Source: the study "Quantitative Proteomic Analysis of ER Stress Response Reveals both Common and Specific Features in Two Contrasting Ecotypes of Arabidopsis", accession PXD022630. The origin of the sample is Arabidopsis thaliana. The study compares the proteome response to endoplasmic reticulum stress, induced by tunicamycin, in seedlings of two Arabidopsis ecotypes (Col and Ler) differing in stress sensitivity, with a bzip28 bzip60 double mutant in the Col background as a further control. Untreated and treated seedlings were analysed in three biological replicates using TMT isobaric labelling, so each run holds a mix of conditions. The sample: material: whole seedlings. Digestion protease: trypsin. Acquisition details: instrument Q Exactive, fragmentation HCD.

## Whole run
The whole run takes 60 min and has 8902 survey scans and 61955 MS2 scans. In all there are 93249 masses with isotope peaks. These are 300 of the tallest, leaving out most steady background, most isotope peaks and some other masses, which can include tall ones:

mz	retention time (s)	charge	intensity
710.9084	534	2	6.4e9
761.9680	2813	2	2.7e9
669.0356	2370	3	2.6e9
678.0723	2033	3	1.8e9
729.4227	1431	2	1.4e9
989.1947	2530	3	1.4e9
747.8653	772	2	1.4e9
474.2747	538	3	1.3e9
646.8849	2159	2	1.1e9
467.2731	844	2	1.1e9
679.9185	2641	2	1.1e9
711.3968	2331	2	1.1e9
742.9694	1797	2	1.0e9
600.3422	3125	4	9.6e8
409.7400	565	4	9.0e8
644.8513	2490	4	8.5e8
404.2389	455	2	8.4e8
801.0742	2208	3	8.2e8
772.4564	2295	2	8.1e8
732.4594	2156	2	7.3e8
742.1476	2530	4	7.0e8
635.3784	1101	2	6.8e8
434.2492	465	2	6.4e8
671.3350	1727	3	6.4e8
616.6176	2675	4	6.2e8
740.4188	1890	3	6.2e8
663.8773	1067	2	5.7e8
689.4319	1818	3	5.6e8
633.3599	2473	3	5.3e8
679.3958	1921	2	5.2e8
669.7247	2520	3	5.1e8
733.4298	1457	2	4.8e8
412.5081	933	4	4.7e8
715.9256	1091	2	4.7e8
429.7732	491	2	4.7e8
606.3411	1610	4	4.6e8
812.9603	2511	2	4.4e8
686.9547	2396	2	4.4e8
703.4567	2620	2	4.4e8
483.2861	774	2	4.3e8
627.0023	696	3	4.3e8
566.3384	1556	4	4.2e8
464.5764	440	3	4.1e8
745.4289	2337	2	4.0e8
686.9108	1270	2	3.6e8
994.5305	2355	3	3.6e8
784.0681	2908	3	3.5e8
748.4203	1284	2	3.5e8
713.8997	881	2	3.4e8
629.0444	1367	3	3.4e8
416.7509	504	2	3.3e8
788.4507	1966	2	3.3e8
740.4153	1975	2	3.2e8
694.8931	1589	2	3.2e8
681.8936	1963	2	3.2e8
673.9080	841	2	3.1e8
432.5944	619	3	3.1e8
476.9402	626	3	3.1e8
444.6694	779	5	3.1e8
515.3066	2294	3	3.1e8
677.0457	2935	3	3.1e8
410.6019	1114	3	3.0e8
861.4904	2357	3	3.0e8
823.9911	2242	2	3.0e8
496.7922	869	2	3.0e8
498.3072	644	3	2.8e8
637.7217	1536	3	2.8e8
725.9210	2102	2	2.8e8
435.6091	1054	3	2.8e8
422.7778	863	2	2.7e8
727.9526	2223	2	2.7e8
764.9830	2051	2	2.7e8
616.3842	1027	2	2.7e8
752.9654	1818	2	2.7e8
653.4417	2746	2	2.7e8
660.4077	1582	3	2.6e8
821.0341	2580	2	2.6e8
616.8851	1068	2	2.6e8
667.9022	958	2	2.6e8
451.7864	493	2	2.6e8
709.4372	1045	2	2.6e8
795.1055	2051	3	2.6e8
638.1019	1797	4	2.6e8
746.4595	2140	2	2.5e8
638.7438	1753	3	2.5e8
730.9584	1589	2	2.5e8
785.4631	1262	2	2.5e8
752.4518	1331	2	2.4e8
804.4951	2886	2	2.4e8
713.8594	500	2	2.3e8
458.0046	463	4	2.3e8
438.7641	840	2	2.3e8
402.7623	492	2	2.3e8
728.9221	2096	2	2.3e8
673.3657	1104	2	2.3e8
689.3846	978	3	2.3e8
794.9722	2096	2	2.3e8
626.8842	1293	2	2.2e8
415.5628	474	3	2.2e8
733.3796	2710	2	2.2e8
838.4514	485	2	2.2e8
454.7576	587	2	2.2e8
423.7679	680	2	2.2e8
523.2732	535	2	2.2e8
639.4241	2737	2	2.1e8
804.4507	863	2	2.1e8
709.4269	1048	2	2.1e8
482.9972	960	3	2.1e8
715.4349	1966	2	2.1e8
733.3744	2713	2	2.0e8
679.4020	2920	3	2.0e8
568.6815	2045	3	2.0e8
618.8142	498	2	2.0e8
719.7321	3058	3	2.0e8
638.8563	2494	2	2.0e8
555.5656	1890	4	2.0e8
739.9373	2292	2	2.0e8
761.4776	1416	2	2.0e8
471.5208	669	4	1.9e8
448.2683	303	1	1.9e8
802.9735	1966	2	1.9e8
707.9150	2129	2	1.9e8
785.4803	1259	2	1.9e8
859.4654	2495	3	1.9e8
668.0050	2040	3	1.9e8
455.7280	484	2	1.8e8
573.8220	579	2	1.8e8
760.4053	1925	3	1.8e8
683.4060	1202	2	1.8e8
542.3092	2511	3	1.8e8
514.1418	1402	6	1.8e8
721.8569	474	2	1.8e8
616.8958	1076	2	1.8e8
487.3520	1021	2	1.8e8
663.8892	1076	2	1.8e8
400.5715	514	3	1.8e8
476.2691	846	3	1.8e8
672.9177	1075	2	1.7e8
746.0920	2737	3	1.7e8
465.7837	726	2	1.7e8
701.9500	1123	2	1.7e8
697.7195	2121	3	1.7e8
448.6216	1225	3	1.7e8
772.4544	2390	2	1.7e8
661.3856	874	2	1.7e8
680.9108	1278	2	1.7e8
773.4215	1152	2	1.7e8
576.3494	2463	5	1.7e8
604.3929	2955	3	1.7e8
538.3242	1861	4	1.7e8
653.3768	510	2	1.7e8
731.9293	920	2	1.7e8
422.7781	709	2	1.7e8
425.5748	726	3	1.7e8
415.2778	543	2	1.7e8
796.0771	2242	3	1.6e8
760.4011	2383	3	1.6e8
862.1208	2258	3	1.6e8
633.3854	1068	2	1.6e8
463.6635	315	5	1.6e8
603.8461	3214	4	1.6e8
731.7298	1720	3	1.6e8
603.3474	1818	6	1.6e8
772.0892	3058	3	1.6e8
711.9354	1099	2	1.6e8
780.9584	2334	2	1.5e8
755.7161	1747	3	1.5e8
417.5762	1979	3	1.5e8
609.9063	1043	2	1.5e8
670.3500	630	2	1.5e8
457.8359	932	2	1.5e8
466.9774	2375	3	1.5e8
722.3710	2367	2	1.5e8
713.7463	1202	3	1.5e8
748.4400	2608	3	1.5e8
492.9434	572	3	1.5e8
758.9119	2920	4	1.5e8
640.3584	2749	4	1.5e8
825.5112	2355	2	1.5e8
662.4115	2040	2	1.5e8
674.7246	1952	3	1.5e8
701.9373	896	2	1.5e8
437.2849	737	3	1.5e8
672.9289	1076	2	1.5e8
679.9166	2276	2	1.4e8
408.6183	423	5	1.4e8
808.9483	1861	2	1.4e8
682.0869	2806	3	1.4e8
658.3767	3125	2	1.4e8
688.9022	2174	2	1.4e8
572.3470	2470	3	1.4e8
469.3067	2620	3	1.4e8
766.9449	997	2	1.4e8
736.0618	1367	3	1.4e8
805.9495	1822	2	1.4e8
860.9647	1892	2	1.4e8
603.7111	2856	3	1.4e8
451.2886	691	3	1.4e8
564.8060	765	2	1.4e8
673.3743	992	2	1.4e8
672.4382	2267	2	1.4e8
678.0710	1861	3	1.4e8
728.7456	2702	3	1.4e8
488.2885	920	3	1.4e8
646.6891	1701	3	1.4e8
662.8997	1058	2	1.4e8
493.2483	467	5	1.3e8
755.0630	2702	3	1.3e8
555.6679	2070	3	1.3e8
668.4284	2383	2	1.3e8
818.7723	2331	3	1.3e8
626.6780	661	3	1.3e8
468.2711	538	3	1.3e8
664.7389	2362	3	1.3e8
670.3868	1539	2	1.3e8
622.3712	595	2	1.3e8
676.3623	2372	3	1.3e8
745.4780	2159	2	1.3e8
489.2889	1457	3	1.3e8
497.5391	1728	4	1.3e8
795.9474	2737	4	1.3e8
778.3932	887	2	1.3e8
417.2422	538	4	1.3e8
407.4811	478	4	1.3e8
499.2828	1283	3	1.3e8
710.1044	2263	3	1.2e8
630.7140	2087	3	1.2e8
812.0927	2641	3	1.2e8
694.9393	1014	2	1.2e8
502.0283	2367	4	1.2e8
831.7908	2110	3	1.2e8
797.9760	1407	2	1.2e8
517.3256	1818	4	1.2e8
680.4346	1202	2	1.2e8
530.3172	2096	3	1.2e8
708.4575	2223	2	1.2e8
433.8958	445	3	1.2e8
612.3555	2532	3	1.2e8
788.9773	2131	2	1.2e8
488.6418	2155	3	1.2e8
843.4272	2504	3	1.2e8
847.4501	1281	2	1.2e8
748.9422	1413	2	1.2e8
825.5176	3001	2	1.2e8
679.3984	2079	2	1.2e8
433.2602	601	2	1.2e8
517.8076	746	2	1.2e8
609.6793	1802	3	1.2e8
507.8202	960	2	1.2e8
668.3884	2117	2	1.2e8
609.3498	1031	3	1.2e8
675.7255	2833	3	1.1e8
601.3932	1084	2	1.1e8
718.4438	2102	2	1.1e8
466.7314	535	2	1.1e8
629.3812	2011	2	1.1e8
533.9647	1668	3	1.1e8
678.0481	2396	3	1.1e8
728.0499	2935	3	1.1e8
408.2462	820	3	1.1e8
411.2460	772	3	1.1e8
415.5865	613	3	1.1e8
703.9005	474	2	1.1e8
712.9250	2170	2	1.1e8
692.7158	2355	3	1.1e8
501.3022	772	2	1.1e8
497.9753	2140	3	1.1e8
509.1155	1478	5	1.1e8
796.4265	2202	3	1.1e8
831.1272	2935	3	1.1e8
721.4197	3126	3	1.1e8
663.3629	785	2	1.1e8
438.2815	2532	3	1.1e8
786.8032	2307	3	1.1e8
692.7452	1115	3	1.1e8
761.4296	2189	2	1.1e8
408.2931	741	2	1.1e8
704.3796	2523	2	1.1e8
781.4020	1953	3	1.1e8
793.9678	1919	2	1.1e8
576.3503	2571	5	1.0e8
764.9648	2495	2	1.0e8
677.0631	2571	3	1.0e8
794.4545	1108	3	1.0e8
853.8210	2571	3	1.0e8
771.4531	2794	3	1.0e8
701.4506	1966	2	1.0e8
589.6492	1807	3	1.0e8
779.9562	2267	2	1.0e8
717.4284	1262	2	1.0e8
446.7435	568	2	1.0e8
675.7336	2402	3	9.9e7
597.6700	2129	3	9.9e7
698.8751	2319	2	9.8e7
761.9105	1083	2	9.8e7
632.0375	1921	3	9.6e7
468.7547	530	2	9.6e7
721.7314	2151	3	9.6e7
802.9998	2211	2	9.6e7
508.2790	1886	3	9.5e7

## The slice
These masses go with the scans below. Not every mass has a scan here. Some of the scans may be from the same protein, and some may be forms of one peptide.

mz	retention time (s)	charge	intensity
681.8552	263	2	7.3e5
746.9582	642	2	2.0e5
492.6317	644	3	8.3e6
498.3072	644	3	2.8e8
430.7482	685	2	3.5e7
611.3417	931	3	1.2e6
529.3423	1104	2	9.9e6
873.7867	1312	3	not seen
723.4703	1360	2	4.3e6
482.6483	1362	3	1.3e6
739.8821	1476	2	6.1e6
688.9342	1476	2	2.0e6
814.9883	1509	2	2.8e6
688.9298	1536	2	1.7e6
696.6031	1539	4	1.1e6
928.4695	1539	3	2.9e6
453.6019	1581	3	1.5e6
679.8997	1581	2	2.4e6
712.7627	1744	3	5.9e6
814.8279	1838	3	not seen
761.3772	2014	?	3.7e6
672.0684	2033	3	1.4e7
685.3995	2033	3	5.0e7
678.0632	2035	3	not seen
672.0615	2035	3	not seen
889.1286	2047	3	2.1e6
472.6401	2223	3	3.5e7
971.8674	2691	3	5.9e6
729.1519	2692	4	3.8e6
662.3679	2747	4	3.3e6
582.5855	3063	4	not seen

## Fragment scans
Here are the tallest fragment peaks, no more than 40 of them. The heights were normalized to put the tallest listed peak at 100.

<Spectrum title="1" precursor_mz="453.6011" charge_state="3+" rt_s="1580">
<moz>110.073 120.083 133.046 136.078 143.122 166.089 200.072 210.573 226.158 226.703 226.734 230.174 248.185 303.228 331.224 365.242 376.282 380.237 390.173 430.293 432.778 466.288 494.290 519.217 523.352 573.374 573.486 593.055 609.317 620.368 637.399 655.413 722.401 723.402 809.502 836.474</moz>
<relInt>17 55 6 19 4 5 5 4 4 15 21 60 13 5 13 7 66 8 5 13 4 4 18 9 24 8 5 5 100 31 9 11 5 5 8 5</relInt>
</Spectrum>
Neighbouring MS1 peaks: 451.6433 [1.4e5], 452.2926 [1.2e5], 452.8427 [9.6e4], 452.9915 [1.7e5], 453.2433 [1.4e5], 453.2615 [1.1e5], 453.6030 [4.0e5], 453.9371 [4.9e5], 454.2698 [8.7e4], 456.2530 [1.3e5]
Best hit: [+229.1629]-TYDLNFK[+229.1629]
Confidence in the match: confident, 99%
Source protein: Bifunctional enolase 2/transcriptional activator (ENO2, P25696)
Annotation: 376.282 [y1], 523.352 [y2], 637.399 [y3], 331.224 [b1], 494.290 [b2], 609.317 [b3], 722.401 [b4], 620.368 [y3-NH3], 303.228 [a1], 120.083 [immonium F], 136.078 [immonium Y], 230.174 [whole tag]

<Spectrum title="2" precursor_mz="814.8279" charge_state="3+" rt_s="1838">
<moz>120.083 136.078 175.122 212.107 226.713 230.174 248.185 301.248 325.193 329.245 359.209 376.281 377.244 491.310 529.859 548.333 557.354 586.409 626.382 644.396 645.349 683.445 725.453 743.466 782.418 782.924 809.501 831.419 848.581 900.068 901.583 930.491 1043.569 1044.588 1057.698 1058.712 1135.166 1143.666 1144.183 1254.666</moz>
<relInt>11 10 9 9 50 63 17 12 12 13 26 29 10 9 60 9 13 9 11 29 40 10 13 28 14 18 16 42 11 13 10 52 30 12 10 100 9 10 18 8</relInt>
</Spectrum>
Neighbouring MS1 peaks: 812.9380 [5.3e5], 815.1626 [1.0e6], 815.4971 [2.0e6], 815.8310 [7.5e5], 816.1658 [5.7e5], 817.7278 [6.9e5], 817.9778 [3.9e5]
Best hit: [+229.1629]-VNSNGEVLQTIPLK[+229.1629]DK[+229.1629]
Confidence in the match: fairly confident, 90%
Source protein: Protein STRICTOSIDINE SYNTHASE-LIKE 12 (SSL12, P94111)
Annotation: 376.281 [y1], 491.310 [y2], 1058.712 [y5], 529.859 [y5 2+], 900.068 [y12 2+], 329.245 [b1], 1254.666 [b10-NH3], 301.248 [a1], 683.445 [internal PLK[+229.1629]D], 230.174 [whole tag]

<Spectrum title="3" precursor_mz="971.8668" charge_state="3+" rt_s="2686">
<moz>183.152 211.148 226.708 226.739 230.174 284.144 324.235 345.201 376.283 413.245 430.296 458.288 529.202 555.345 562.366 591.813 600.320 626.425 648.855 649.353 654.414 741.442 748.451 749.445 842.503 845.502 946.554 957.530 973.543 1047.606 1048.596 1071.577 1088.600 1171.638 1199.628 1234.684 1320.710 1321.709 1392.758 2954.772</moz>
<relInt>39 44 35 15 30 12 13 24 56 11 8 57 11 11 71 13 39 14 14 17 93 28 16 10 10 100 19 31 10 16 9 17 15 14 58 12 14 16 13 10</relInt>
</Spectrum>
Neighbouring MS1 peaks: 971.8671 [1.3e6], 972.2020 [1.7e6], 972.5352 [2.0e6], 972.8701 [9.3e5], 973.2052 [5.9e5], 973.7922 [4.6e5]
Best hit: [+229.1629]-DLPVSTDNQPLLASGETTPWWK[+229.1629]
Confidence in the match: confident, 99%
Source protein: Uncharacterized protein (AXX17_At2g27050, A0A178VZE3)
Annotation: 376.283 [y1], 562.366 [y2], 748.451 [y3], 845.502 [y4], 946.554 [y5], 1047.606 [y6], 1320.710 [y9], 345.201 [b1], 458.288 [b2], 555.345 [b3], 654.414 [b4], 741.442 [b5], 842.503 [b6], 957.530 [b7], 1071.577 [b8], 1199.628 [b9], 1171.638 [y19-NH3 2+], 1392.758 [b11-NH3], 430.296 [a2], 626.425 [a4], 183.152 [internal LP-CO], 211.148 [internal LP], 284.144 [internal PW], 324.235 [internal PLL], 230.174 [whole tag], 749.445 [y3 isotope], 1048.596 [y6 isotope], 1321.709 [y9 isotope]

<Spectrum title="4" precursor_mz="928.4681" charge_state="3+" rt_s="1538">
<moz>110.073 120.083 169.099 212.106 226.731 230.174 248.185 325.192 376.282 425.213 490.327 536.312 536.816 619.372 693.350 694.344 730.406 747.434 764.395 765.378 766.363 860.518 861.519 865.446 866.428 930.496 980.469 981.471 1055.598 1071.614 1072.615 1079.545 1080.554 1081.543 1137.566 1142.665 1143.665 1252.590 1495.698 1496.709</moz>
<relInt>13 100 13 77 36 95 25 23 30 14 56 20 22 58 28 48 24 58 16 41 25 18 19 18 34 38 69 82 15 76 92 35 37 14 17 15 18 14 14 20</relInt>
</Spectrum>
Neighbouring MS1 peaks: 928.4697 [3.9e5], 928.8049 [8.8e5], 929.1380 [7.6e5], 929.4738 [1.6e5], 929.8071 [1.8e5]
Best hit: [+229.1629]-YGQDATN[+0.9840]VGDEGGFAPNIQENK[+229.1629]
Confidence in the match: leaning, 65%
Other possibilities: [+229.1629]-YGQ[+0.9840]DATNVGDEGGFAPNIQENK[+229.1629] [doubtful, 35%]
Source protein: Bifunctional enolase 2/transcriptional activator (ENO2, P25696)
Annotation (first sequence): 376.282 [y1], 490.327 [y2], 619.372 [y3], 747.434 [y4], 860.518 [y5], 1071.614 [y7], 536.312 [y7 2+], 1142.665 [y8], 693.350 [b4], 764.395 [b5], 865.446 [b6], 980.469 [b7], 1079.545 [b8], 730.406 [y4-NH3], 169.099 [internal AP], 212.106 [internal PN], 325.192 [internal PNI], 120.083 [immonium F], 230.174 [whole tag], 536.816 [y7 2+ isotope], 861.519 [y5 isotope], 981.471 [b7 isotope], 1072.615 [y7 isotope], 1080.554 [b8 isotope], 1081.543 [b8 2nd isotope], 1143.665 [y8 isotope]

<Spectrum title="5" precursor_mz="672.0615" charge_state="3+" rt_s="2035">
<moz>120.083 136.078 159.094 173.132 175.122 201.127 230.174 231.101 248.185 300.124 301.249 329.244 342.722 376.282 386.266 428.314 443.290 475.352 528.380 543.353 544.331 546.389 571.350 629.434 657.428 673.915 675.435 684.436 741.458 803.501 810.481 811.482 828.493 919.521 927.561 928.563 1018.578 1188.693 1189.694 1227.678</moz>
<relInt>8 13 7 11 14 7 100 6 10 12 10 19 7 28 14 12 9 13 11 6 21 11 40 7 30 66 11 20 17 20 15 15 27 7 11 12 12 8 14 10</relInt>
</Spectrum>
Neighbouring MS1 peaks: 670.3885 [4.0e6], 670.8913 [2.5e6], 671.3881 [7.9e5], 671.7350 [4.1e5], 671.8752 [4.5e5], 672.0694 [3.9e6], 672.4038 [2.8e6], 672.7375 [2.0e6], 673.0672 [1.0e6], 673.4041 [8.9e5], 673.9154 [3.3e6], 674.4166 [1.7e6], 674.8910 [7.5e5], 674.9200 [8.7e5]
Best hit: [+229.1629]-VNQIGSVT[-18.0106]ESIEAVK[+229.1629]
Confidence in the match: tentative, 45%
Other possibilities: [+229.1629]-VNQIGSVTES[-18.0106]IEAVK[+229.1629] [doubtful, 20%]; [+229.1629]-VNQIGSVTE[-18.0106]SIEAVK[+229.1629] [doubtful, 15%]
Source protein: Bifunctional enolase 2/transcriptional activator (ENO2, P25696)
Annotation (first sequence): 376.282 [y1], 475.352 [y2], 546.389 [y3], 675.435 [y4], 329.244 [b1], 443.290 [b2], 571.350 [b3], 684.436 [b4], 741.458 [b5], 828.493 [b6], 927.561 [b7], 528.380 [y3-H2O], 657.428 [y4-H2O], 810.481 [b6-H2O], 301.249 [a1], 543.353 [a3], 173.132 [internal SI-CO], 201.127 [internal SI], 300.124 [internal T[-18.0106]ES], 230.174 [whole tag], 811.482 [b6-H2O isotope], 928.563 [b7 isotope]

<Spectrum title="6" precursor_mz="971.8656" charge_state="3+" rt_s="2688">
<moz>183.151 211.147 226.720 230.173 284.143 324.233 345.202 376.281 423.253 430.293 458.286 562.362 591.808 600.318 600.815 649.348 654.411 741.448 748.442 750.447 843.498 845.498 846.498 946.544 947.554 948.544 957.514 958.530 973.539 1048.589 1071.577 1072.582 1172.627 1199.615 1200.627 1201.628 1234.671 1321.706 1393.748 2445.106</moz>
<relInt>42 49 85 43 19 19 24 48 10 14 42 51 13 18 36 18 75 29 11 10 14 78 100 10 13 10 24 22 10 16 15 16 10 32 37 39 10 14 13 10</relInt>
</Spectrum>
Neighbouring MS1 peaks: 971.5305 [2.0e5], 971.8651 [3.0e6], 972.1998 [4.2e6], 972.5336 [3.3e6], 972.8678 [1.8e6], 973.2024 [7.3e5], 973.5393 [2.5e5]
The same precursor as scan 3 and at about the same time. Shared peaks include scan 3's b7, b8, b9, y1, y2, y3, y4 and y5.
Best hit: [+229.1629]-DLPVSTDNQPLLASGETTPWWK[+229.1629]
Confidence in the match: confident, 99%
Source protein: Uncharacterized protein (AXX17_At2g27050, A0A178VZE3)
Annotation: 376.281 [y1], 562.362 [y2], 748.442 [y3], 845.498 [y4], 423.253 [y4 2+], 946.544 [y5], 345.202 [b1], 458.286 [b2], 654.411 [b4], 741.448 [b5], 957.514 [b7], 1071.577 [b8], 1199.615 [b9], 430.293 [a2], 183.151 [internal LP-CO], 211.147 [internal LP], 284.143 [internal PW], 324.233 [internal PLL], 230.173 [whole tag], 958.530 [b7 isotope], 1072.582 [b8 isotope], 1200.627 [b9 isotope], 1201.628 [b9 2nd isotope]

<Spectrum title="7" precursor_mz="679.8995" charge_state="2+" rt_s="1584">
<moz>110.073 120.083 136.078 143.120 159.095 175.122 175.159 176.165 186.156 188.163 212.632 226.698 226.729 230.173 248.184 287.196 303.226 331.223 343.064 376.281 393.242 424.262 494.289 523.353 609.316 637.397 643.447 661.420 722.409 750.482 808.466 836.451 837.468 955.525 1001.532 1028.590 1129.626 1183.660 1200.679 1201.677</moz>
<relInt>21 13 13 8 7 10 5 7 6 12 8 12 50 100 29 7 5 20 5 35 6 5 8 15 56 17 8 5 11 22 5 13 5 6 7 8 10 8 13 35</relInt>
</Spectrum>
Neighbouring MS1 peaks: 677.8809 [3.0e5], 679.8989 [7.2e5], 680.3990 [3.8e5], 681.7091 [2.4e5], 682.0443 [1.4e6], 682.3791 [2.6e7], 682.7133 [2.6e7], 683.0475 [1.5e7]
The same neutral mass as scan 1, in a different charge state and at about the same time. The peaks in common include scan 1's b1, b2, b3, b4, y1, y2 and y3.
Best hit: [+229.1629]-TYDLNFK[+229.1629]
Confidence in the match: confident, 99%
Source protein: Bifunctional enolase 2/transcriptional activator (ENO2, P25696)
Annotation: 376.281 [y1], 523.353 [y2], 637.397 [y3], 750.482 [y4], 331.223 [b1], 494.289 [b2], 609.316 [b3], 722.409 [b4], 836.451 [b5], 303.226 [a1], 120.083 [immonium F], 136.078 [immonium Y], 230.173 [whole tag], 837.468 [b5 isotope]

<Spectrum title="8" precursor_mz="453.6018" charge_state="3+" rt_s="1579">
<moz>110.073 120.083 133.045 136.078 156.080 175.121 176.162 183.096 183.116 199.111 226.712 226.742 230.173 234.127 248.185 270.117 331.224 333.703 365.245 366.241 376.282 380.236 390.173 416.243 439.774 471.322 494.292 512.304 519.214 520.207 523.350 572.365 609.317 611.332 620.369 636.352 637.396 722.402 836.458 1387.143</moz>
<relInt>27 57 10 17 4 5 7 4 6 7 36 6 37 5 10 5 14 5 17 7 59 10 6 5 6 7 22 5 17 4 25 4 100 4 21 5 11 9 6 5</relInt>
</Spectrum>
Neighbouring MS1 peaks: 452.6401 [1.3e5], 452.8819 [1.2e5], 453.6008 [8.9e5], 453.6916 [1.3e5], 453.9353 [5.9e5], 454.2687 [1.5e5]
The same neutral mass as scan 7, at another charge and at about the same time. The peaks in common include that scan's b1, b2, b3, b4, b5, y1, y2 and y3.
Best hit: [+229.1629]-TYDLNFK[+229.1629]
Confidence in the match: confident, 99%
Source protein: Bifunctional enolase 2/transcriptional activator (ENO2, P25696)
Annotation: 376.282 [y1], 523.350 [y2], 637.396 [y3], 331.224 [b1], 494.292 [b2], 609.317 [b3], 722.402 [b4], 836.458 [b5], 620.369 [y3-NH3], 120.083 [immonium F], 136.078 [immonium Y], 230.173 [whole tag]

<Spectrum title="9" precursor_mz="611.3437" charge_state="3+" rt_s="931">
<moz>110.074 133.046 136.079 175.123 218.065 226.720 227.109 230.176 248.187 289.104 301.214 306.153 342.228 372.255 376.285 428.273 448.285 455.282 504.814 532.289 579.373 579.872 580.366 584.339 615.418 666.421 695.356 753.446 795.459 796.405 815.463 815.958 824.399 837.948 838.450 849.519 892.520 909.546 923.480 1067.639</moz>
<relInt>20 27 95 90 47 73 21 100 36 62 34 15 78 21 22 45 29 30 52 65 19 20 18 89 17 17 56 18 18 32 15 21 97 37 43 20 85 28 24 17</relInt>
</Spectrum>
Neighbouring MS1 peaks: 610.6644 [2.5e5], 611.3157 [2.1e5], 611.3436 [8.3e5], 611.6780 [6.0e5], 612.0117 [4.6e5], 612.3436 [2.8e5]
Best hit: [+229.1629]-AAC[+57.0215]YEVPEVRPGVR
Confidence in the match: confident, 99%
Source protein: Appr-1-p processing enzyme family protein (At2g40600, Q8H114)
Annotation: 175.123 [y1], 428.273 [y4], 342.228 [y6 2+], 909.546 [y8], 455.282 [y8 2+], 504.814 [y9 2+], 301.214 [b1], 372.255 [b2], 532.289 [b3], 695.356 [b4], 824.399 [b5], 923.480 [b6], 666.421 [y6-NH3], 795.459 [y7-NH3], 892.520 [y8-NH3], 796.405 [a5], 227.109 [internal PE], 133.046 [immonium C(cam)], 136.079 [immonium Y], 230.176 [whole tag]

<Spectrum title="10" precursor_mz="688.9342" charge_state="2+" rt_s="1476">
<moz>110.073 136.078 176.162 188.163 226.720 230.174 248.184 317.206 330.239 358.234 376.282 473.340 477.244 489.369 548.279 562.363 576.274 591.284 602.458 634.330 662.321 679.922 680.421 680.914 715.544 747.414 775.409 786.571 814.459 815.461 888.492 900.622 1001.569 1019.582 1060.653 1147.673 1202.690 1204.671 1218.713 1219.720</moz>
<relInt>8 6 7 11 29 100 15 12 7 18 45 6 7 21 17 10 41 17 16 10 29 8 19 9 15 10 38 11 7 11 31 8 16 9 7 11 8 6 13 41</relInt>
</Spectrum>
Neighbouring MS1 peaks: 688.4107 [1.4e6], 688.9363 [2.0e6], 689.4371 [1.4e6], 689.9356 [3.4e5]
Best hit: [+229.1629]-SC[+57.0215]NALLLK[+229.1629]
Confidence in the match: confident, 99%
Source protein: Bifunctional enolase 2/transcriptional activator (ENO2, P25696) (or a close relative)
Annotation: 376.282 [y1], 489.369 [y2], 602.458 [y3], 715.544 [y4], 786.571 [y5], 900.622 [y6], 1060.653 [y7], 317.206 [b1], 477.244 [b2], 591.284 [b3], 662.321 [b4], 775.409 [b5], 888.492 [b6], 1001.569 [b7], 634.330 [a4], 747.414 [a5], 679.922 [parent-H2O 2+], 680.421 [parent-NH3 2+], 230.174 [whole tag], 680.914 [parent-NH3 2+ isotope]

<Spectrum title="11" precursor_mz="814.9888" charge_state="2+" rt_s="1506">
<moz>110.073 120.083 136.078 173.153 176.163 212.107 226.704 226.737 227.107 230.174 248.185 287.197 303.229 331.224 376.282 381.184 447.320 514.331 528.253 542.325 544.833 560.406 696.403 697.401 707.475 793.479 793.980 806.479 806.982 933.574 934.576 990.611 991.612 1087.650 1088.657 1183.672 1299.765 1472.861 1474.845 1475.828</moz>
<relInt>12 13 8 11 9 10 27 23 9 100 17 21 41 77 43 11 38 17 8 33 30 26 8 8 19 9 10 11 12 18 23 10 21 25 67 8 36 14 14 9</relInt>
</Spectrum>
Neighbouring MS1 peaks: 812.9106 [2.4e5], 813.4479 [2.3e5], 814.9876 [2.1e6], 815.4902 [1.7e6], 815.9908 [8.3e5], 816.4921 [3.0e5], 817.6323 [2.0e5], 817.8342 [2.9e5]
Best hit: [+229.1629]-TPNPGPEFIAK[+229.1629]
Confidence in the match: confident, 99%
Source protein: Chloroplastic lipocalin (CHL, Q9STS7)
Annotation: 376.282 [y1], 447.320 [y2], 560.406 [y3], 707.475 [y4], 933.574 [y6], 990.611 [y7], 1087.650 [y8], 331.224 [b1], 542.325 [b3], 696.403 [b5], 1183.672 [y9-H2O], 303.229 [a1], 514.331 [a3], 806.479 [parent-NH3 2+], 212.107 [internal PN], 227.107 [internal PE], 381.184 [internal PGPE], 528.253 [internal PGPEF], 120.083 [immonium F], 230.174 [whole tag], 806.982 [parent-NH3 2+ isotope]

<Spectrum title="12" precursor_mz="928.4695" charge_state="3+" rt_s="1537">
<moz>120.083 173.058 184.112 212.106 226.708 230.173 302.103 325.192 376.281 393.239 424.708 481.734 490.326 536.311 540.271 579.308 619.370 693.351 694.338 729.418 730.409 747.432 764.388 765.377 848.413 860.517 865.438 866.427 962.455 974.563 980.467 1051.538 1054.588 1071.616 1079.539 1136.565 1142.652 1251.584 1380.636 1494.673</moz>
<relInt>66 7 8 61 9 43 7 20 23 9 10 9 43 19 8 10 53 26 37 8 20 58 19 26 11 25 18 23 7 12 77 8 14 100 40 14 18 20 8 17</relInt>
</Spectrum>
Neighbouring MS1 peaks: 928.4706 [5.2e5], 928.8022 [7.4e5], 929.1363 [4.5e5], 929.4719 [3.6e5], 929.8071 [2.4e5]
Best hit: [+229.1629]-YGQ[+0.9840]DATNVGDEGGFAPNIQENK[+229.1629]
Confidence in the match: fairly confident, 90%
Other possibilities: [+229.1629]-YGQDATN[+0.9840]VGDEGGFAPNIQENK[+229.1629] [doubtful, 5%]
Source protein: Bifunctional enolase 2/transcriptional activator (ENO2, P25696)
Annotation (first sequence): 376.281 [y1], 490.326 [y2], 619.370 [y3], 747.432 [y4], 860.517 [y5], 974.563 [y6], 1071.616 [y7], 536.311 [y7 2+], 1142.652 [y8], 393.239 [b1], 579.308 [b3], 694.338 [b4], 765.377 [b5], 866.427 [b6], 980.467 [b7], 1079.539 [b8], 1136.565 [b9], 1251.584 [b10], 1380.636 [b11], 1494.673 [b13], 729.418 [y4-H2O], 730.409 [y4-NH3], 1054.588 [y7-NH3], 848.413 [b6-H2O], 962.455 [b7-H2O], 1051.538 [a8], 173.058 [internal GD], 184.112 [internal PN-CO], 212.106 [internal PN], 302.103 [internal GQ[+0.9840]D], 325.192 [internal PNI], 120.083 [immonium F], 230.173 [whole tag]

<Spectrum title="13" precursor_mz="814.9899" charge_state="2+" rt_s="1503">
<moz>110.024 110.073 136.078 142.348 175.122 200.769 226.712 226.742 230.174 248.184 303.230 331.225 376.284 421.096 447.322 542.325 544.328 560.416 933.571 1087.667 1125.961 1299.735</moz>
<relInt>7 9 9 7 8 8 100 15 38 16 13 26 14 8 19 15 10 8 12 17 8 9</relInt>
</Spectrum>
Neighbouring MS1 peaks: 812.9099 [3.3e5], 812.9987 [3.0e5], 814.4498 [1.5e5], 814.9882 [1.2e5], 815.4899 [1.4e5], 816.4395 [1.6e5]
Same precursor as scan 11 and at about the same time. The peaks in common include that scan's b1, b3, y1, y2, y3, y6 and y8.
Best hit: [+229.1629]-TPNPGPEFIAK[+229.1629]
Confidence in the match: confident, 99%
Source protein: Chloroplastic lipocalin (CHL, Q9STS7)
Annotation: 376.284 [y1], 447.322 [y2], 560.416 [y3], 933.571 [y6], 1087.667 [y8], 544.328 [y8 2+], 331.225 [b1], 542.325 [b3], 303.230 [a1], 230.174 [whole tag]

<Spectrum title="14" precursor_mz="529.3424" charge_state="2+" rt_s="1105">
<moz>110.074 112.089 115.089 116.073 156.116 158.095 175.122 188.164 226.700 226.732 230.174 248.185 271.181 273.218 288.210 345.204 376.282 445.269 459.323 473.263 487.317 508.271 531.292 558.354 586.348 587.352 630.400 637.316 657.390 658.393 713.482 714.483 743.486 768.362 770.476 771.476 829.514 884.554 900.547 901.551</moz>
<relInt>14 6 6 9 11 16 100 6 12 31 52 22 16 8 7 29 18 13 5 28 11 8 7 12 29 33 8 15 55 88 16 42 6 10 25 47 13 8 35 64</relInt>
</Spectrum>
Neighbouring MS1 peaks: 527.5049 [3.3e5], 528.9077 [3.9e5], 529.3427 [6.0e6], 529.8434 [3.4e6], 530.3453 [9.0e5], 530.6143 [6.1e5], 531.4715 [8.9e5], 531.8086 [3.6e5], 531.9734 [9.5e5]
Best hit: [+229.1629]-DQIAIIR
Confidence in the match: confident, 99%
Source protein: Serine protease SPPA, chloroplastic (SPPA, Q9C9C0)
Annotation: 175.122 [y1], 288.210 [y2], 713.482 [y6], 345.204 [b1], 473.263 [b2], 586.348 [b3], 657.390 [b4], 770.476 [b5], 158.095 [y1-NH3], 271.181 [y2-NH3], 445.269 [a2], 558.354 [a3], 112.089 [immonium R-NH3], 230.174 [whole tag]

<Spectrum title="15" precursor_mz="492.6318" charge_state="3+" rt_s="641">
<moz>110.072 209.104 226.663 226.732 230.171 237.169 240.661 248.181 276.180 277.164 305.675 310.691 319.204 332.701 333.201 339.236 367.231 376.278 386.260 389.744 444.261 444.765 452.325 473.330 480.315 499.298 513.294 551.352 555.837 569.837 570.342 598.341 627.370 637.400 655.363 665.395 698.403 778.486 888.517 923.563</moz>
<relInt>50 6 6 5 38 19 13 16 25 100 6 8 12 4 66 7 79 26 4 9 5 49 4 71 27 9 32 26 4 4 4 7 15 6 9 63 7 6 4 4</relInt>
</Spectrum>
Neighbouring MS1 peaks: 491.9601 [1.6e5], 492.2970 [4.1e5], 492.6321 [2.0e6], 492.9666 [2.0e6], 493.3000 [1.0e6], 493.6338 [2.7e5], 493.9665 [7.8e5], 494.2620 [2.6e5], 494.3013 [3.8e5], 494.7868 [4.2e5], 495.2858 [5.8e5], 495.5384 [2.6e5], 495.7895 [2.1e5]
Best hit: [+229.1629]-HIANLAGN[-17.0265]PK[+229.1629]
Confidence in the match: tentative, 40%
Source protein: Bifunctional enolase 2/transcriptional activator (ENO2, P25696), if the peptide is right
Annotation: 376.278 [y1], 473.330 [y2], 237.169 [y2 2+], 570.342 [y3], 627.370 [y4], 698.403 [y5], 367.231 [b1], 480.315 [b2], 240.661 [b2 2+], 551.352 [b3], 276.180 [b3 2+], 665.395 [b4], 333.201 [b4 2+], 778.486 [b5], 389.744 [b5 2+], 277.164 [y3-NH3 2+], 305.675 [y4-NH3 2+], 444.765 [b7-H2O 2+], 339.236 [a1], 452.325 [a2], 637.400 [a4], 110.072 [immonium H], 230.171 [whole tag]

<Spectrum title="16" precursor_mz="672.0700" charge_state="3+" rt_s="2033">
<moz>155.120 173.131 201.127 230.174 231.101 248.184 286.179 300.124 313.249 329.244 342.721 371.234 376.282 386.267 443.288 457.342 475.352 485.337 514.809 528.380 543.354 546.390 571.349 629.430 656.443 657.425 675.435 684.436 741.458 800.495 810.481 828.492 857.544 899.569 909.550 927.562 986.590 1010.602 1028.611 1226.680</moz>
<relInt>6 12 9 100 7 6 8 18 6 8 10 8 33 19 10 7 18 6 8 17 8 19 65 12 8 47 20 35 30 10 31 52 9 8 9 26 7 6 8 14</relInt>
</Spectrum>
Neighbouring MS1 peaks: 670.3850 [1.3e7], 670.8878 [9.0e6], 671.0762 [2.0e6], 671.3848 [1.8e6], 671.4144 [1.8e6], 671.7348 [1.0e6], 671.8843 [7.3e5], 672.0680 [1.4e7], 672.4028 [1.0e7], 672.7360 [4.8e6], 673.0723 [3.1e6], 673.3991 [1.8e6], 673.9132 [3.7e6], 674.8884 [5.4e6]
Best hit: no confident match

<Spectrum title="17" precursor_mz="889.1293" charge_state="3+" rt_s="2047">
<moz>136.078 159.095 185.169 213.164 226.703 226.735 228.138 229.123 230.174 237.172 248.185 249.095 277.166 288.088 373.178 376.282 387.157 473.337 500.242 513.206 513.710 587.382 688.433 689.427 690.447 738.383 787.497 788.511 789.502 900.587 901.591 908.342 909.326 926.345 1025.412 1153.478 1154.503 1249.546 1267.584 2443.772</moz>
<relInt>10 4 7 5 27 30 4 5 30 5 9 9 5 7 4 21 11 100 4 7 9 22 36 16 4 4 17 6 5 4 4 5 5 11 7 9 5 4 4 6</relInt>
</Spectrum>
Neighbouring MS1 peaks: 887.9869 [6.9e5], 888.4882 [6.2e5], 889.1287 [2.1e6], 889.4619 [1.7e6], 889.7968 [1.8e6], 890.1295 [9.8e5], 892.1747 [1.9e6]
Best hit: M[+15.9949]TTEC[+57.0215]GTEVQIVGDDLLVTNPK[+229.1629]
Confidence in the match: fairly confident, 90%
Source protein: Bifunctional enolase 2/transcriptional activator (ENO2, P25696)
Annotation: 376.282 [y1], 473.337 [y2], 237.172 [y2 2+], 587.382 [y3], 688.433 [y4], 787.497 [y5], 900.587 [y6], 249.095 [b2], 926.345 [b8], 1025.412 [b9], 1153.478 [b10], 185.169 [internal IV-CO], 213.164 [internal IV], 228.138 [internal VQ], 229.123 [internal EV], 288.088 [internal GDD], 387.157 [internal VGDD], 230.174 [whole tag], 689.427 [y4 isotope], 788.511 [y5 isotope], 789.502 [y5 2nd isotope], 901.591 [y6 isotope]

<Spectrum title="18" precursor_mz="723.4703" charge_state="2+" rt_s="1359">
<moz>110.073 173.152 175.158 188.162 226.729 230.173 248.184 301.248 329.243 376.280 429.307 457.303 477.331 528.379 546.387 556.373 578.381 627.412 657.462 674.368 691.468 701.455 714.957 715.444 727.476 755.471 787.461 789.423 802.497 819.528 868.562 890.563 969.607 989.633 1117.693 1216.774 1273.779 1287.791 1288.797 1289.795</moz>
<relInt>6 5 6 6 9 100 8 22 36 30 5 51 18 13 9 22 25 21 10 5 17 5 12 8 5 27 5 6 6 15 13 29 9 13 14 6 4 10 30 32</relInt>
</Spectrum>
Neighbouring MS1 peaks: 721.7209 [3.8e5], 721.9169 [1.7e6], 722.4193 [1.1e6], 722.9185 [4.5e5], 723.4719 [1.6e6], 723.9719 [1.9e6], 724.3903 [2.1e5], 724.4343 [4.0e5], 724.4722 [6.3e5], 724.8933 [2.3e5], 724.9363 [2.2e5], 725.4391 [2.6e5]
Best hit: [+229.1629]-VQVAQLTTK[+229.1629]
Confidence in the match: confident, 99%
Source protein: Small ribosomal subunit protein uS15c (At1g15810, A0A654EFC9)
Annotation: 376.280 [y1], 477.331 [y2], 578.381 [y3], 691.468 [y4], 819.528 [y5], 890.563 [y6], 989.633 [y7], 1117.693 [y8], 329.243 [b1], 457.303 [b2], 556.373 [b3], 627.412 [b4], 755.471 [b5], 868.562 [b6], 969.607 [b7], 802.497 [y5-NH3], 301.248 [a1], 429.307 [a2], 528.379 [a3], 727.476 [a5], 714.957 [parent-NH3 2+], 230.173 [whole tag]

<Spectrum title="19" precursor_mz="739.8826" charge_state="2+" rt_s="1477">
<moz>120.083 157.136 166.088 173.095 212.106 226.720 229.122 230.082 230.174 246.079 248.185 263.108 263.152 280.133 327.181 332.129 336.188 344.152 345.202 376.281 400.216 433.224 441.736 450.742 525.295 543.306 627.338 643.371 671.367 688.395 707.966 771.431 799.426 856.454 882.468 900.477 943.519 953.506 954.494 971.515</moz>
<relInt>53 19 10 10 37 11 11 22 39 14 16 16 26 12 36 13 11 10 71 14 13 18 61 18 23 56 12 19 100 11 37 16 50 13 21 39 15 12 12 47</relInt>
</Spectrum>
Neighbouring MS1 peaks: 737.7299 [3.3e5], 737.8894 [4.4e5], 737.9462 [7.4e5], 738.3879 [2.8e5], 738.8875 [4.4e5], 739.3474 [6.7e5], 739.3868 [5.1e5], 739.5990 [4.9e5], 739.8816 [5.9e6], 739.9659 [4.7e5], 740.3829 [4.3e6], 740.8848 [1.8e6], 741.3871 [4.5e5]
Best hit: [+229.1629]-DPTQQTAIDNF
Confidence in the match: confident, 99%
Source protein: Bifunctional enolase 2/transcriptional activator (ENO2, P25696)
Annotation: 166.088 [y1], 280.133 [y2], 345.202 [b1], 543.306 [b3], 671.367 [b4], 799.426 [b5], 900.477 [b6], 971.515 [b7], 263.108 [y2-NH3], 525.295 [b3-H2O], 882.468 [b6-H2O], 953.506 [b7-H2O], 954.494 [b7-NH3], 643.371 [a4], 771.431 [a5], 943.519 [a7], 173.095 [internal TA], 229.122 [internal ID], 230.082 [internal DN], 120.083 [immonium F], 230.174 [whole tag]

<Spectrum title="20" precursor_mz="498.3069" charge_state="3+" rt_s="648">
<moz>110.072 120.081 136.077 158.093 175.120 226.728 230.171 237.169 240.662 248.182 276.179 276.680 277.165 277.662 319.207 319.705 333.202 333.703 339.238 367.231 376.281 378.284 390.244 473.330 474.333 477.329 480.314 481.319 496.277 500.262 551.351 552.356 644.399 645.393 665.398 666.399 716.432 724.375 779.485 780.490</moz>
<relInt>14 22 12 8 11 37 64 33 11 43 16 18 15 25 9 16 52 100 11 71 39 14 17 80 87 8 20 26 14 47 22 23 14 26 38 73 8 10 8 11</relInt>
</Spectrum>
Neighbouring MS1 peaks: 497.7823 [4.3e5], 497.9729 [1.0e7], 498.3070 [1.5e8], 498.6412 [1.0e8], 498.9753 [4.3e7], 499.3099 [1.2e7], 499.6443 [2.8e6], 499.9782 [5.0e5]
Best hit: [+229.1629]-HIANLAGNPK[+229.1629]
Confidence in the match: fairly confident, 90%
Source protein: Bifunctional enolase 2/transcriptional activator (ENO2, P25696)
Annotation: 376.281 [y1], 473.330 [y2], 237.169 [y2 2+], 644.399 [y4], 367.231 [b1], 480.314 [b2], 240.662 [b2 2+], 551.351 [b3], 276.179 [b3 2+], 665.398 [b4], 333.202 [b4 2+], 339.238 [a1], 110.072 [immonium H], 230.171 [whole tag]

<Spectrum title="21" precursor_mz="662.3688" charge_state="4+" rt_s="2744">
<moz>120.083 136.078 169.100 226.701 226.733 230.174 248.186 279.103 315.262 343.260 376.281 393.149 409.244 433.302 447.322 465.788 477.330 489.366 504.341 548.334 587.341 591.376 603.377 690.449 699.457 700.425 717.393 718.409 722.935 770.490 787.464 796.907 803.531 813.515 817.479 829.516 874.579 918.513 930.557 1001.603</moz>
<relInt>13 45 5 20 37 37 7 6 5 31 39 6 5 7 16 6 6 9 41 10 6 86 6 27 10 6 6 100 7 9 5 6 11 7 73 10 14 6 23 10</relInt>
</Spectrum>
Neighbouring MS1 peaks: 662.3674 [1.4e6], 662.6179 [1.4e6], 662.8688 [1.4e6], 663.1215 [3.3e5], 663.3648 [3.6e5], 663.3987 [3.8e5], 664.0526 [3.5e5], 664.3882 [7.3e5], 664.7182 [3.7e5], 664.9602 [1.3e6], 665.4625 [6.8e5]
Best hit: [+229.1629]-LPYDVIATDYDNYALVSGAK[+229.1629]
Confidence in the match: confident, 99%
Source protein: Chloroplastic lipocalin (CHL, Q9STS7)
Annotation: 376.281 [y1], 447.322 [y2], 504.341 [y3], 591.376 [y4], 690.449 [y5], 803.531 [y6], 874.579 [y7], 343.260 [b1], 603.377 [b3], 718.409 [b4], 817.479 [b5], 930.557 [b6], 1001.603 [b7], 315.262 [a1], 279.103 [internal YD], 393.149 [internal YDN], 136.078 [immonium Y], 230.174 [whole tag]

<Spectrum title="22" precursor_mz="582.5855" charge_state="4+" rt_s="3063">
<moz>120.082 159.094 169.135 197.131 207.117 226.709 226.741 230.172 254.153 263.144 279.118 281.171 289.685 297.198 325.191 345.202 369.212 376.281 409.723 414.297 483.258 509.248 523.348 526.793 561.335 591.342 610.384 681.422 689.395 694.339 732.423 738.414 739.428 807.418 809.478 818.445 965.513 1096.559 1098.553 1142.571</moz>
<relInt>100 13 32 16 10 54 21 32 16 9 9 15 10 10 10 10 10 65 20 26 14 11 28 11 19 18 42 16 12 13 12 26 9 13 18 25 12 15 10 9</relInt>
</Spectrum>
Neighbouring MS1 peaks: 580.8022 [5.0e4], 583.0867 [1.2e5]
Best hit: [+229.1629]-LAM[+15.9949]QEFMILPVGAASFK[+229.1629]
Confidence in the match: confident, 99%
Source protein: Bifunctional enolase 2/transcriptional activator (ENO2, P25696)
Annotation: 376.281 [y1], 523.348 [y2], 610.384 [y3], 681.422 [y4], 809.478 [y6], 414.297 [b2], 561.335 [b3], 689.395 [b4], 818.445 [b5], 965.513 [b6], 1096.559 [b7], 169.135 [internal PV-CO], 197.131 [internal PV], 254.153 [internal PVG], 279.118 [internal FM], 325.191 [internal PVGA], 483.258 [internal PVGAAS], 120.082 [immonium F], 230.172 [whole tag]

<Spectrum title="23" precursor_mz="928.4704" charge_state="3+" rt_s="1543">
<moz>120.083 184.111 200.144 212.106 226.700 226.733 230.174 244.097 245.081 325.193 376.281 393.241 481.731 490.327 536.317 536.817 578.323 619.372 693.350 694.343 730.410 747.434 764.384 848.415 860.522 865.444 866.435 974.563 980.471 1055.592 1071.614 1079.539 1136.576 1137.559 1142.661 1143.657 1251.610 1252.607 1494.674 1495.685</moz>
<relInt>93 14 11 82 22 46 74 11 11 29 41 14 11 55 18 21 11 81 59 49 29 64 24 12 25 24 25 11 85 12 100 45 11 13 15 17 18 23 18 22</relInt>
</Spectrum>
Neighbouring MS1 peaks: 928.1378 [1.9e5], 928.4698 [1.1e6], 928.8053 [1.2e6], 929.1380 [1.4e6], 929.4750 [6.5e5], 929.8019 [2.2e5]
The same precursor as scan 12 and at about the same time. A modification may sit on another residue here, which would move the fragments between the two sites. The peaks in common include scan 12's y2, y3, y4, y5, y6, y7, y7 2+ and y8.
Best hit: [+229.1629]-YGQDATN[+0.9840]VGDEGGFAPNIQENK[+229.1629]
Confidence in the match: fairly confident, 95%
Source protein: Bifunctional enolase 2/transcriptional activator (ENO2, P25696)
Annotation: 376.281 [y1], 490.327 [y2], 619.372 [y3], 747.434 [y4], 860.522 [y5], 974.563 [y6], 1071.614 [y7], 536.317 [y7 2+], 1142.661 [y8], 393.241 [b1], 578.323 [b3], 693.350 [b4], 764.384 [b5], 865.444 [b6], 980.471 [b7], 1079.539 [b8], 1136.576 [b9], 1251.610 [b10], 1494.674 [b13], 730.410 [y4-NH3], 848.415 [b6-NH3], 184.111 [internal PN-CO], 212.106 [internal PN], 244.097 [internal QD], 245.081 [internal DE], 325.193 [internal PNI], 120.083 [immonium F], 230.174 [whole tag], 536.817 [y7 2+ isotope], 694.343 [b4 isotope], 866.435 [b6 isotope], 1143.657 [y8 isotope], 1252.607 [b10 isotope], 1495.685 [b13 isotope]

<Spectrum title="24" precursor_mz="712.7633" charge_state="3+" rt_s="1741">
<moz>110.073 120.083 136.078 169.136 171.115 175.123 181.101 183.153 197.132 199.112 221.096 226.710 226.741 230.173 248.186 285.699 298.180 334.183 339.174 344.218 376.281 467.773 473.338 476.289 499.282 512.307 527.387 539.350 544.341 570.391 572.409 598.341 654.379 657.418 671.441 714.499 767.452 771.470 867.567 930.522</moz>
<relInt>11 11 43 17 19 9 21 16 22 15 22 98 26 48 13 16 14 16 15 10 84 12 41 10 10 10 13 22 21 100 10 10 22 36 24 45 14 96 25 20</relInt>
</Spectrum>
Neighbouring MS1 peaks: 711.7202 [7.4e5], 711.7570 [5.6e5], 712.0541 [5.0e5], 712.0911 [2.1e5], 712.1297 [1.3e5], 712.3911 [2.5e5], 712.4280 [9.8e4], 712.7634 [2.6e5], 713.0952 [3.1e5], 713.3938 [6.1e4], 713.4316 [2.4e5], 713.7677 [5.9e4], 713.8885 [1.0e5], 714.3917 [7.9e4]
Best hit: [+229.1629]-NLSLNPTASAAPVTPPK[+229.1629]
Confidence in the match: confident, 99%
Source protein: TOM1-like protein 3 (TOL3, Q9LPL6)
Annotation: 376.281 [y1], 473.338 [y2], 570.391 [y3], 285.699 [y3 2+], 671.441 [y4], 867.567 [y6], 344.218 [b1], 544.341 [b3], 657.418 [b4], 771.470 [b5], 169.136 [internal PV-CO], 171.115 [internal PT-CO], 181.101 [internal PT-H2O], 197.132 [internal PV], 199.112 [internal PT], 298.180 [internal PVT], 230.173 [whole tag]

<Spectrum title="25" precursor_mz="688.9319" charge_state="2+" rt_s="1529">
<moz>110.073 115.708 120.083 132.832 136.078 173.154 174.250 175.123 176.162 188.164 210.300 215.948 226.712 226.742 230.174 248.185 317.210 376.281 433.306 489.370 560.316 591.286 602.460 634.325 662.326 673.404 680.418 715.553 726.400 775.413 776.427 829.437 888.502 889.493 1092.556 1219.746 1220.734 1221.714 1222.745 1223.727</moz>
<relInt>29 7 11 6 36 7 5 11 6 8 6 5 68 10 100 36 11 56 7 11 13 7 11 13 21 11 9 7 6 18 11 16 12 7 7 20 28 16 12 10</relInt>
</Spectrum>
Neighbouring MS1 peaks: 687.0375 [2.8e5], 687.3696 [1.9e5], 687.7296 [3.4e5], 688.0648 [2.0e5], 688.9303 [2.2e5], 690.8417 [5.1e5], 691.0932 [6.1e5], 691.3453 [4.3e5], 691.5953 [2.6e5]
The same precursor as scan 10. Shared peaks include scan 10's b3, b4, b5, b6, y1, y2, y3 and y4.
Best hit: [+229.1629]-SC[+57.0215]NALLLK[+229.1629]
Confidence in the match: confident, 99%
Source protein: Bifunctional enolase 2/transcriptional activator (ENO2, P25696) (or a close relative)
Annotation: 376.281 [y1], 489.370 [y2], 602.460 [y3], 715.553 [y4], 317.210 [b1], 591.286 [b3], 662.326 [b4], 775.413 [b5], 888.502 [b6], 634.325 [a4], 680.418 [parent-NH3 2+], 230.174 [whole tag], 776.427 [b5 isotope], 889.493 [b6 isotope]

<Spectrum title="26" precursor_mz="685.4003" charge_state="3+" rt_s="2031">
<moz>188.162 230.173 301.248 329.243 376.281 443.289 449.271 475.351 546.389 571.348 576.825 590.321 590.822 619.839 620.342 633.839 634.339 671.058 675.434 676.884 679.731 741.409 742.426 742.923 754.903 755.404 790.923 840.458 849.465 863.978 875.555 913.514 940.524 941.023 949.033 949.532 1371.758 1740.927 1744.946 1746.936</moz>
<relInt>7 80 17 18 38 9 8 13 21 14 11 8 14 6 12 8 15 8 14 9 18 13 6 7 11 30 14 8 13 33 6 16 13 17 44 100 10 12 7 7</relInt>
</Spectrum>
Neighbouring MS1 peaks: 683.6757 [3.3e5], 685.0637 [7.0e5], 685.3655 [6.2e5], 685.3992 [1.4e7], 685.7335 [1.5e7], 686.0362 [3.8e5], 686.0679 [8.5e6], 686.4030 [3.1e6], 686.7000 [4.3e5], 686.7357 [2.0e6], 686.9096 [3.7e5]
Best hit: [+229.1629]-VNQIGSVTESIEAVK[+229.1629], carrying a sodium ion in place of a proton (+21.982 Da) at an undetermined site
Confidence in the match: fairly confident, 90%
Source protein: Bifunctional enolase 2/transcriptional activator (ENO2, P25696)
Annotation: 376.281 [y1], 475.351 [y2], 546.389 [y3], 675.434 [y4], 875.555 [y6], 742.426 [y12 2+], 329.243 [b1], 443.289 [b2], 571.348 [b3], 301.248 [a1], 230.173 [whole tag], 742.923 [y12 2+ isotope]

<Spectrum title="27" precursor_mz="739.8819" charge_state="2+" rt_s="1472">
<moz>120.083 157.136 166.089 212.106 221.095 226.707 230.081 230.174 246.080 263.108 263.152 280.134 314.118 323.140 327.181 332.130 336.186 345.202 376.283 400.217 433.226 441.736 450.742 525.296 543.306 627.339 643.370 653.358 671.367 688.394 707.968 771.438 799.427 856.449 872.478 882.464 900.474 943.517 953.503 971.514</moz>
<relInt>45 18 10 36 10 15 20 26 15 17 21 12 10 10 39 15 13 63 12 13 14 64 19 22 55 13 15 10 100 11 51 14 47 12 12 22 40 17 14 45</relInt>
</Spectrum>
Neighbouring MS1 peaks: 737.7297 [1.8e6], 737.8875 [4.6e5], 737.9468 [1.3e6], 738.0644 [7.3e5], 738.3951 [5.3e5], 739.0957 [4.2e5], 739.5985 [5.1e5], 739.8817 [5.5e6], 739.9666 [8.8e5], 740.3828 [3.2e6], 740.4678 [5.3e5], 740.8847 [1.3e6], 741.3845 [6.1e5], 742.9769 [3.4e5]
Same precursor as scan 19 and at about the same time. Shared peaks include that scan's b1, b3, b4, b5, b6, b7, y1 and y2.
Best hit: [+229.1629]-DPTQQTAIDNF
Confidence in the match: confident, 99%
Source protein: Bifunctional enolase 2/transcriptional activator (ENO2, P25696)
Annotation: 166.089 [y1], 280.134 [y2], 345.202 [b1], 543.306 [b3], 671.367 [b4], 799.427 [b5], 900.474 [b6], 971.514 [b7], 263.108 [y2-NH3], 525.296 [b3-H2O], 653.358 [b4-H2O], 882.464 [b6-H2O], 953.503 [b7-H2O], 643.370 [a4], 771.438 [a5], 872.478 [a6], 943.517 [a7], 230.081 [internal DN], 120.083 [immonium F], 230.174 [whole tag]

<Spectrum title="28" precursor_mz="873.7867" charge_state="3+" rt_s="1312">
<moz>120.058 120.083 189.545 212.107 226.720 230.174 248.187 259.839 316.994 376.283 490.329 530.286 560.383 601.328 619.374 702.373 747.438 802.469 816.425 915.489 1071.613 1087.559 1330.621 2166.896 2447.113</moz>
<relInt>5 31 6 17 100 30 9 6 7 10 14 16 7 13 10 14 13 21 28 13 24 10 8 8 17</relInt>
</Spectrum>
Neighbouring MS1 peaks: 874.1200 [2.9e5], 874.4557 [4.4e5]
Relative to scan 12, the neutral mass is about 164.05 Da lighter. The peaks in common include that scan's y1, y2, y3, y4 and y7. Shifted by that mass: scan 12's b4 to 530.286 (b3 here), b5 to 601.328 (b4 here), b6 to 702.373 (b5 here), b7 to 816.425 (b6 here), b8 to 915.489 (b7 here).
Best hit: [+229.1629]-GQDATNVGDEGGFAPNIQENK[+229.1629]
Confidence in the match: confident, 99%
Source protein: Bifunctional enolase 2/transcriptional activator (ENO2, P25696)
Annotation: 376.283 [y1], 490.329 [y2], 619.374 [y3], 747.438 [y4], 1071.613 [y7], 530.286 [b3], 601.328 [b4], 702.373 [b5], 816.425 [b6], 915.489 [b7], 1087.559 [b9], 1330.621 [b12], 212.107 [internal PN], 120.083 [immonium F], 230.174 [whole tag]

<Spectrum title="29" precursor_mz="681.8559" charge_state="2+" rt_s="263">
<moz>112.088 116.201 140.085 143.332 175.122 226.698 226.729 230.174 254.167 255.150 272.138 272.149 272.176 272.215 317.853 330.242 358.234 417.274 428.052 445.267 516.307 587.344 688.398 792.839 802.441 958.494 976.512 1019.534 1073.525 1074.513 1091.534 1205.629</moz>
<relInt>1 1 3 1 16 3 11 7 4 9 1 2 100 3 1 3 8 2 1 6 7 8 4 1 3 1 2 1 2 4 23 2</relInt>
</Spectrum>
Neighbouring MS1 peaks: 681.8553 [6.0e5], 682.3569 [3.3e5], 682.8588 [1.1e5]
Best hit: [+229.1629]-QSAATNSSDPR
Confidence in the match: confident, 99%
Source protein: Small ribosomal subunit protein uS15c (At1g15810, A0A654EFC9)
Annotation: 175.122 [y1], 272.176 [y2], 358.234 [b1], 445.267 [b2], 516.307 [b3], 587.344 [b4], 688.398 [b5], 802.441 [b6], 976.512 [b8], 1091.534 [b9], 254.167 [y2-H2O], 255.150 [y2-NH3], 272.138 [y5-H2O 2+], 958.494 [b8-H2O], 1073.525 [b9-H2O], 1074.513 [b9-NH3], 330.242 [a1], 417.274 [a2], 112.088 [immonium R-NH3], 230.174 [whole tag]

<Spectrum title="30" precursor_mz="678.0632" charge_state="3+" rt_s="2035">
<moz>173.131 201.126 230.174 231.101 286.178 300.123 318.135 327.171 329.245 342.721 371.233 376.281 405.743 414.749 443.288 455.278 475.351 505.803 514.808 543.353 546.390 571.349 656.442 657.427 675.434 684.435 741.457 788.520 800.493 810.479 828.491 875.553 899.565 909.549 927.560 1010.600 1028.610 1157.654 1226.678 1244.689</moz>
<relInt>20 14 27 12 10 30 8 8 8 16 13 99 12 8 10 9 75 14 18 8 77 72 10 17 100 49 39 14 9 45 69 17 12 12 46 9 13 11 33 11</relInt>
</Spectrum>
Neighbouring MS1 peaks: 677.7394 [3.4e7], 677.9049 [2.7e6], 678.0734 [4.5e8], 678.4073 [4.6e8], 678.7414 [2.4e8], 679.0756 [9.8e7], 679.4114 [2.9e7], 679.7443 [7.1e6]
Relative to scan 26, this peptide measures about 22.01 Da lighter. Recurring here: that scan's b1, b2, b3, y1, y2, y3, y4 and y6.
Best hit: [+229.1629]-VNQIGSVTESIEAVK[+229.1629]
Confidence in the match: fairly confident, 90%
Source protein: Bifunctional enolase 2/transcriptional activator (ENO2, P25696)
Annotation: 376.281 [y1], 475.351 [y2], 546.390 [y3], 675.434 [y4], 788.520 [y5], 875.553 [y6], 329.245 [b1], 443.288 [b2], 571.349 [b3], 684.435 [b4], 741.457 [b5], 828.491 [b6], 927.560 [b7], 1028.610 [b8], 1157.654 [b9], 1244.689 [b10], 657.427 [y4-H2O], 810.479 [b6-H2O], 909.549 [b7-H2O], 1010.600 [b8-H2O], 1226.678 [b10-H2O], 543.353 [a3], 656.442 [a4], 800.493 [a6], 899.565 [a7], 173.131 [internal VT-CO], 201.126 [internal VT], 231.101 [internal TE], 300.123 [internal TES-H2O], 318.135 [internal TES], 230.174 [whole tag]

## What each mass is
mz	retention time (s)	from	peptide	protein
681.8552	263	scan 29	[+229.1629]-QSAATNSSDPR	Small ribosomal subunit protein uS15c (A0A654EFC9)
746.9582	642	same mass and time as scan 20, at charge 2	[+229.1629]-HIANLAGNPK[+229.1629]	ENO2
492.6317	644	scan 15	[+229.1629]-HIANLAGN[-17.0265]PK[+229.1629] (only a guess)	ENO2, if the peptide is right
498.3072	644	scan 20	[+229.1629]-HIANLAGNPK[+229.1629]	ENO2
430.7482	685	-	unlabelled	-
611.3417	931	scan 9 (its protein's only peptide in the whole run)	[+229.1629]-AAC[+57.0215]YEVPEVRPGVR	Appr-1-p processing enzyme family protein (Q8H114) (rests on one peptide)
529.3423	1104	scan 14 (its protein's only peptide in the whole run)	[+229.1629]-DQIAIIR	SPPA (rests on one peptide)
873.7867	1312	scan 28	[+229.1629]-GQDATNVGDEGGFAPNIQENK[+229.1629]	ENO2
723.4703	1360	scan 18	[+229.1629]-VQVAQLTTK[+229.1629]	Small ribosomal subunit protein uS15c (A0A654EFC9)
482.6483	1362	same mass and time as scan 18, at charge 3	[+229.1629]-VQVAQLTTK[+229.1629]	Small ribosomal subunit protein uS15c (A0A654EFC9)
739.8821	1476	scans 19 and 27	[+229.1629]-DPTQQTAIDNF	ENO2
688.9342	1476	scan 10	[+229.1629]-SC[+57.0215]NALLLK[+229.1629]	ENO2 (or a close relative)
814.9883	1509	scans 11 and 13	[+229.1629]-TPNPGPEFIAK[+229.1629]	CHL
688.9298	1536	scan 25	[+229.1629]-SC[+57.0215]NALLLK[+229.1629]	ENO2 (or a close relative)
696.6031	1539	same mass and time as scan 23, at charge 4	[+229.1629]-YGQDATN[+0.9840]VGDEGGFAPNIQENK[+229.1629]	ENO2
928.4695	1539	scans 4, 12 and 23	[+229.1629]-YGQDATN[+0.9840]VGDEGGFAPNIQENK[+229.1629]	ENO2
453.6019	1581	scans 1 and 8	[+229.1629]-TYDLNFK[+229.1629]	ENO2
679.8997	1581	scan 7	[+229.1629]-TYDLNFK[+229.1629]	ENO2
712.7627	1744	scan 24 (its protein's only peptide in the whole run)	[+229.1629]-NLSLNPTASAAPVTPPK[+229.1629]	TOL3 (rests on one peptide)
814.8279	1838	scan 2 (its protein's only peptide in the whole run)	[+229.1629]-VNSNGEVLQTIPLK[+229.1629]DK[+229.1629]	SSL12 (rests on one peptide)
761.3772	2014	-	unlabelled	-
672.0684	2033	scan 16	unlabelled	-
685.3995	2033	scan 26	[+229.1629]-VNQIGSVTESIEAVK[+229.1629] plus a sodium ion in place of a proton (+21.982 Da), site not determined	ENO2
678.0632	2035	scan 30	[+229.1629]-VNQIGSVTESIEAVK[+229.1629]	ENO2
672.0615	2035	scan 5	[+229.1629]-VNQIGSVT[-18.0106]ESIEAVK[+229.1629] (site uncertain)	ENO2
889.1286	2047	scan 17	M[+15.9949]TTEC[+57.0215]GTEVQIVGDDLLVTNPK[+229.1629]	ENO2
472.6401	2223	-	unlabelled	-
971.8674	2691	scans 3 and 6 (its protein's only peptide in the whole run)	[+229.1629]-DLPVSTDNQPLLASGETTPWWK[+229.1629]	Uncharacterized protein (A0A178VZE3) (rests on one peptide)
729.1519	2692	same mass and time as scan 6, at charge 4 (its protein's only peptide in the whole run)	[+229.1629]-DLPVSTDNQPLLASGETTPWWK[+229.1629]	Uncharacterized protein (A0A178VZE3) (rests on one peptide)
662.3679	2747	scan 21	[+229.1629]-LPYDVIATDYDNYALVSGAK[+229.1629]	CHL
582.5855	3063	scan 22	[+229.1629]-LAM[+15.9949]QEFMILPVGAASFK[+229.1629]	ENO2

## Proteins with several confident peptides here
- Scans 1, 4, 5, 7, 8, 10, 12, 17, 19, 20, 22, 23, 25, 26, 27, 28 and 30: 9 peptides of Bifunctional enolase 2/transcriptional activator (ENO2, P25696). These scans cover residues 82-92, 138-147, 168-184, 205-226, 262-268, 314-335 and 345-367 of its 444 residues. 1 of the peptides could also come from a close relative. Scan 15 may belong here too.
- Scans 11, 13 and 21: 2 peptides of Chloroplastic lipocalin (CHL, Q9STS7). These scans cover residues 237-256 and 267-277 of its 353 residues.
- Scans 18 and 29: 2 peptides of Small ribosomal subunit protein uS15c (At1g15810, A0A654EFC9). These scans cover residues 133-143 and 353-361 of its 419 residues.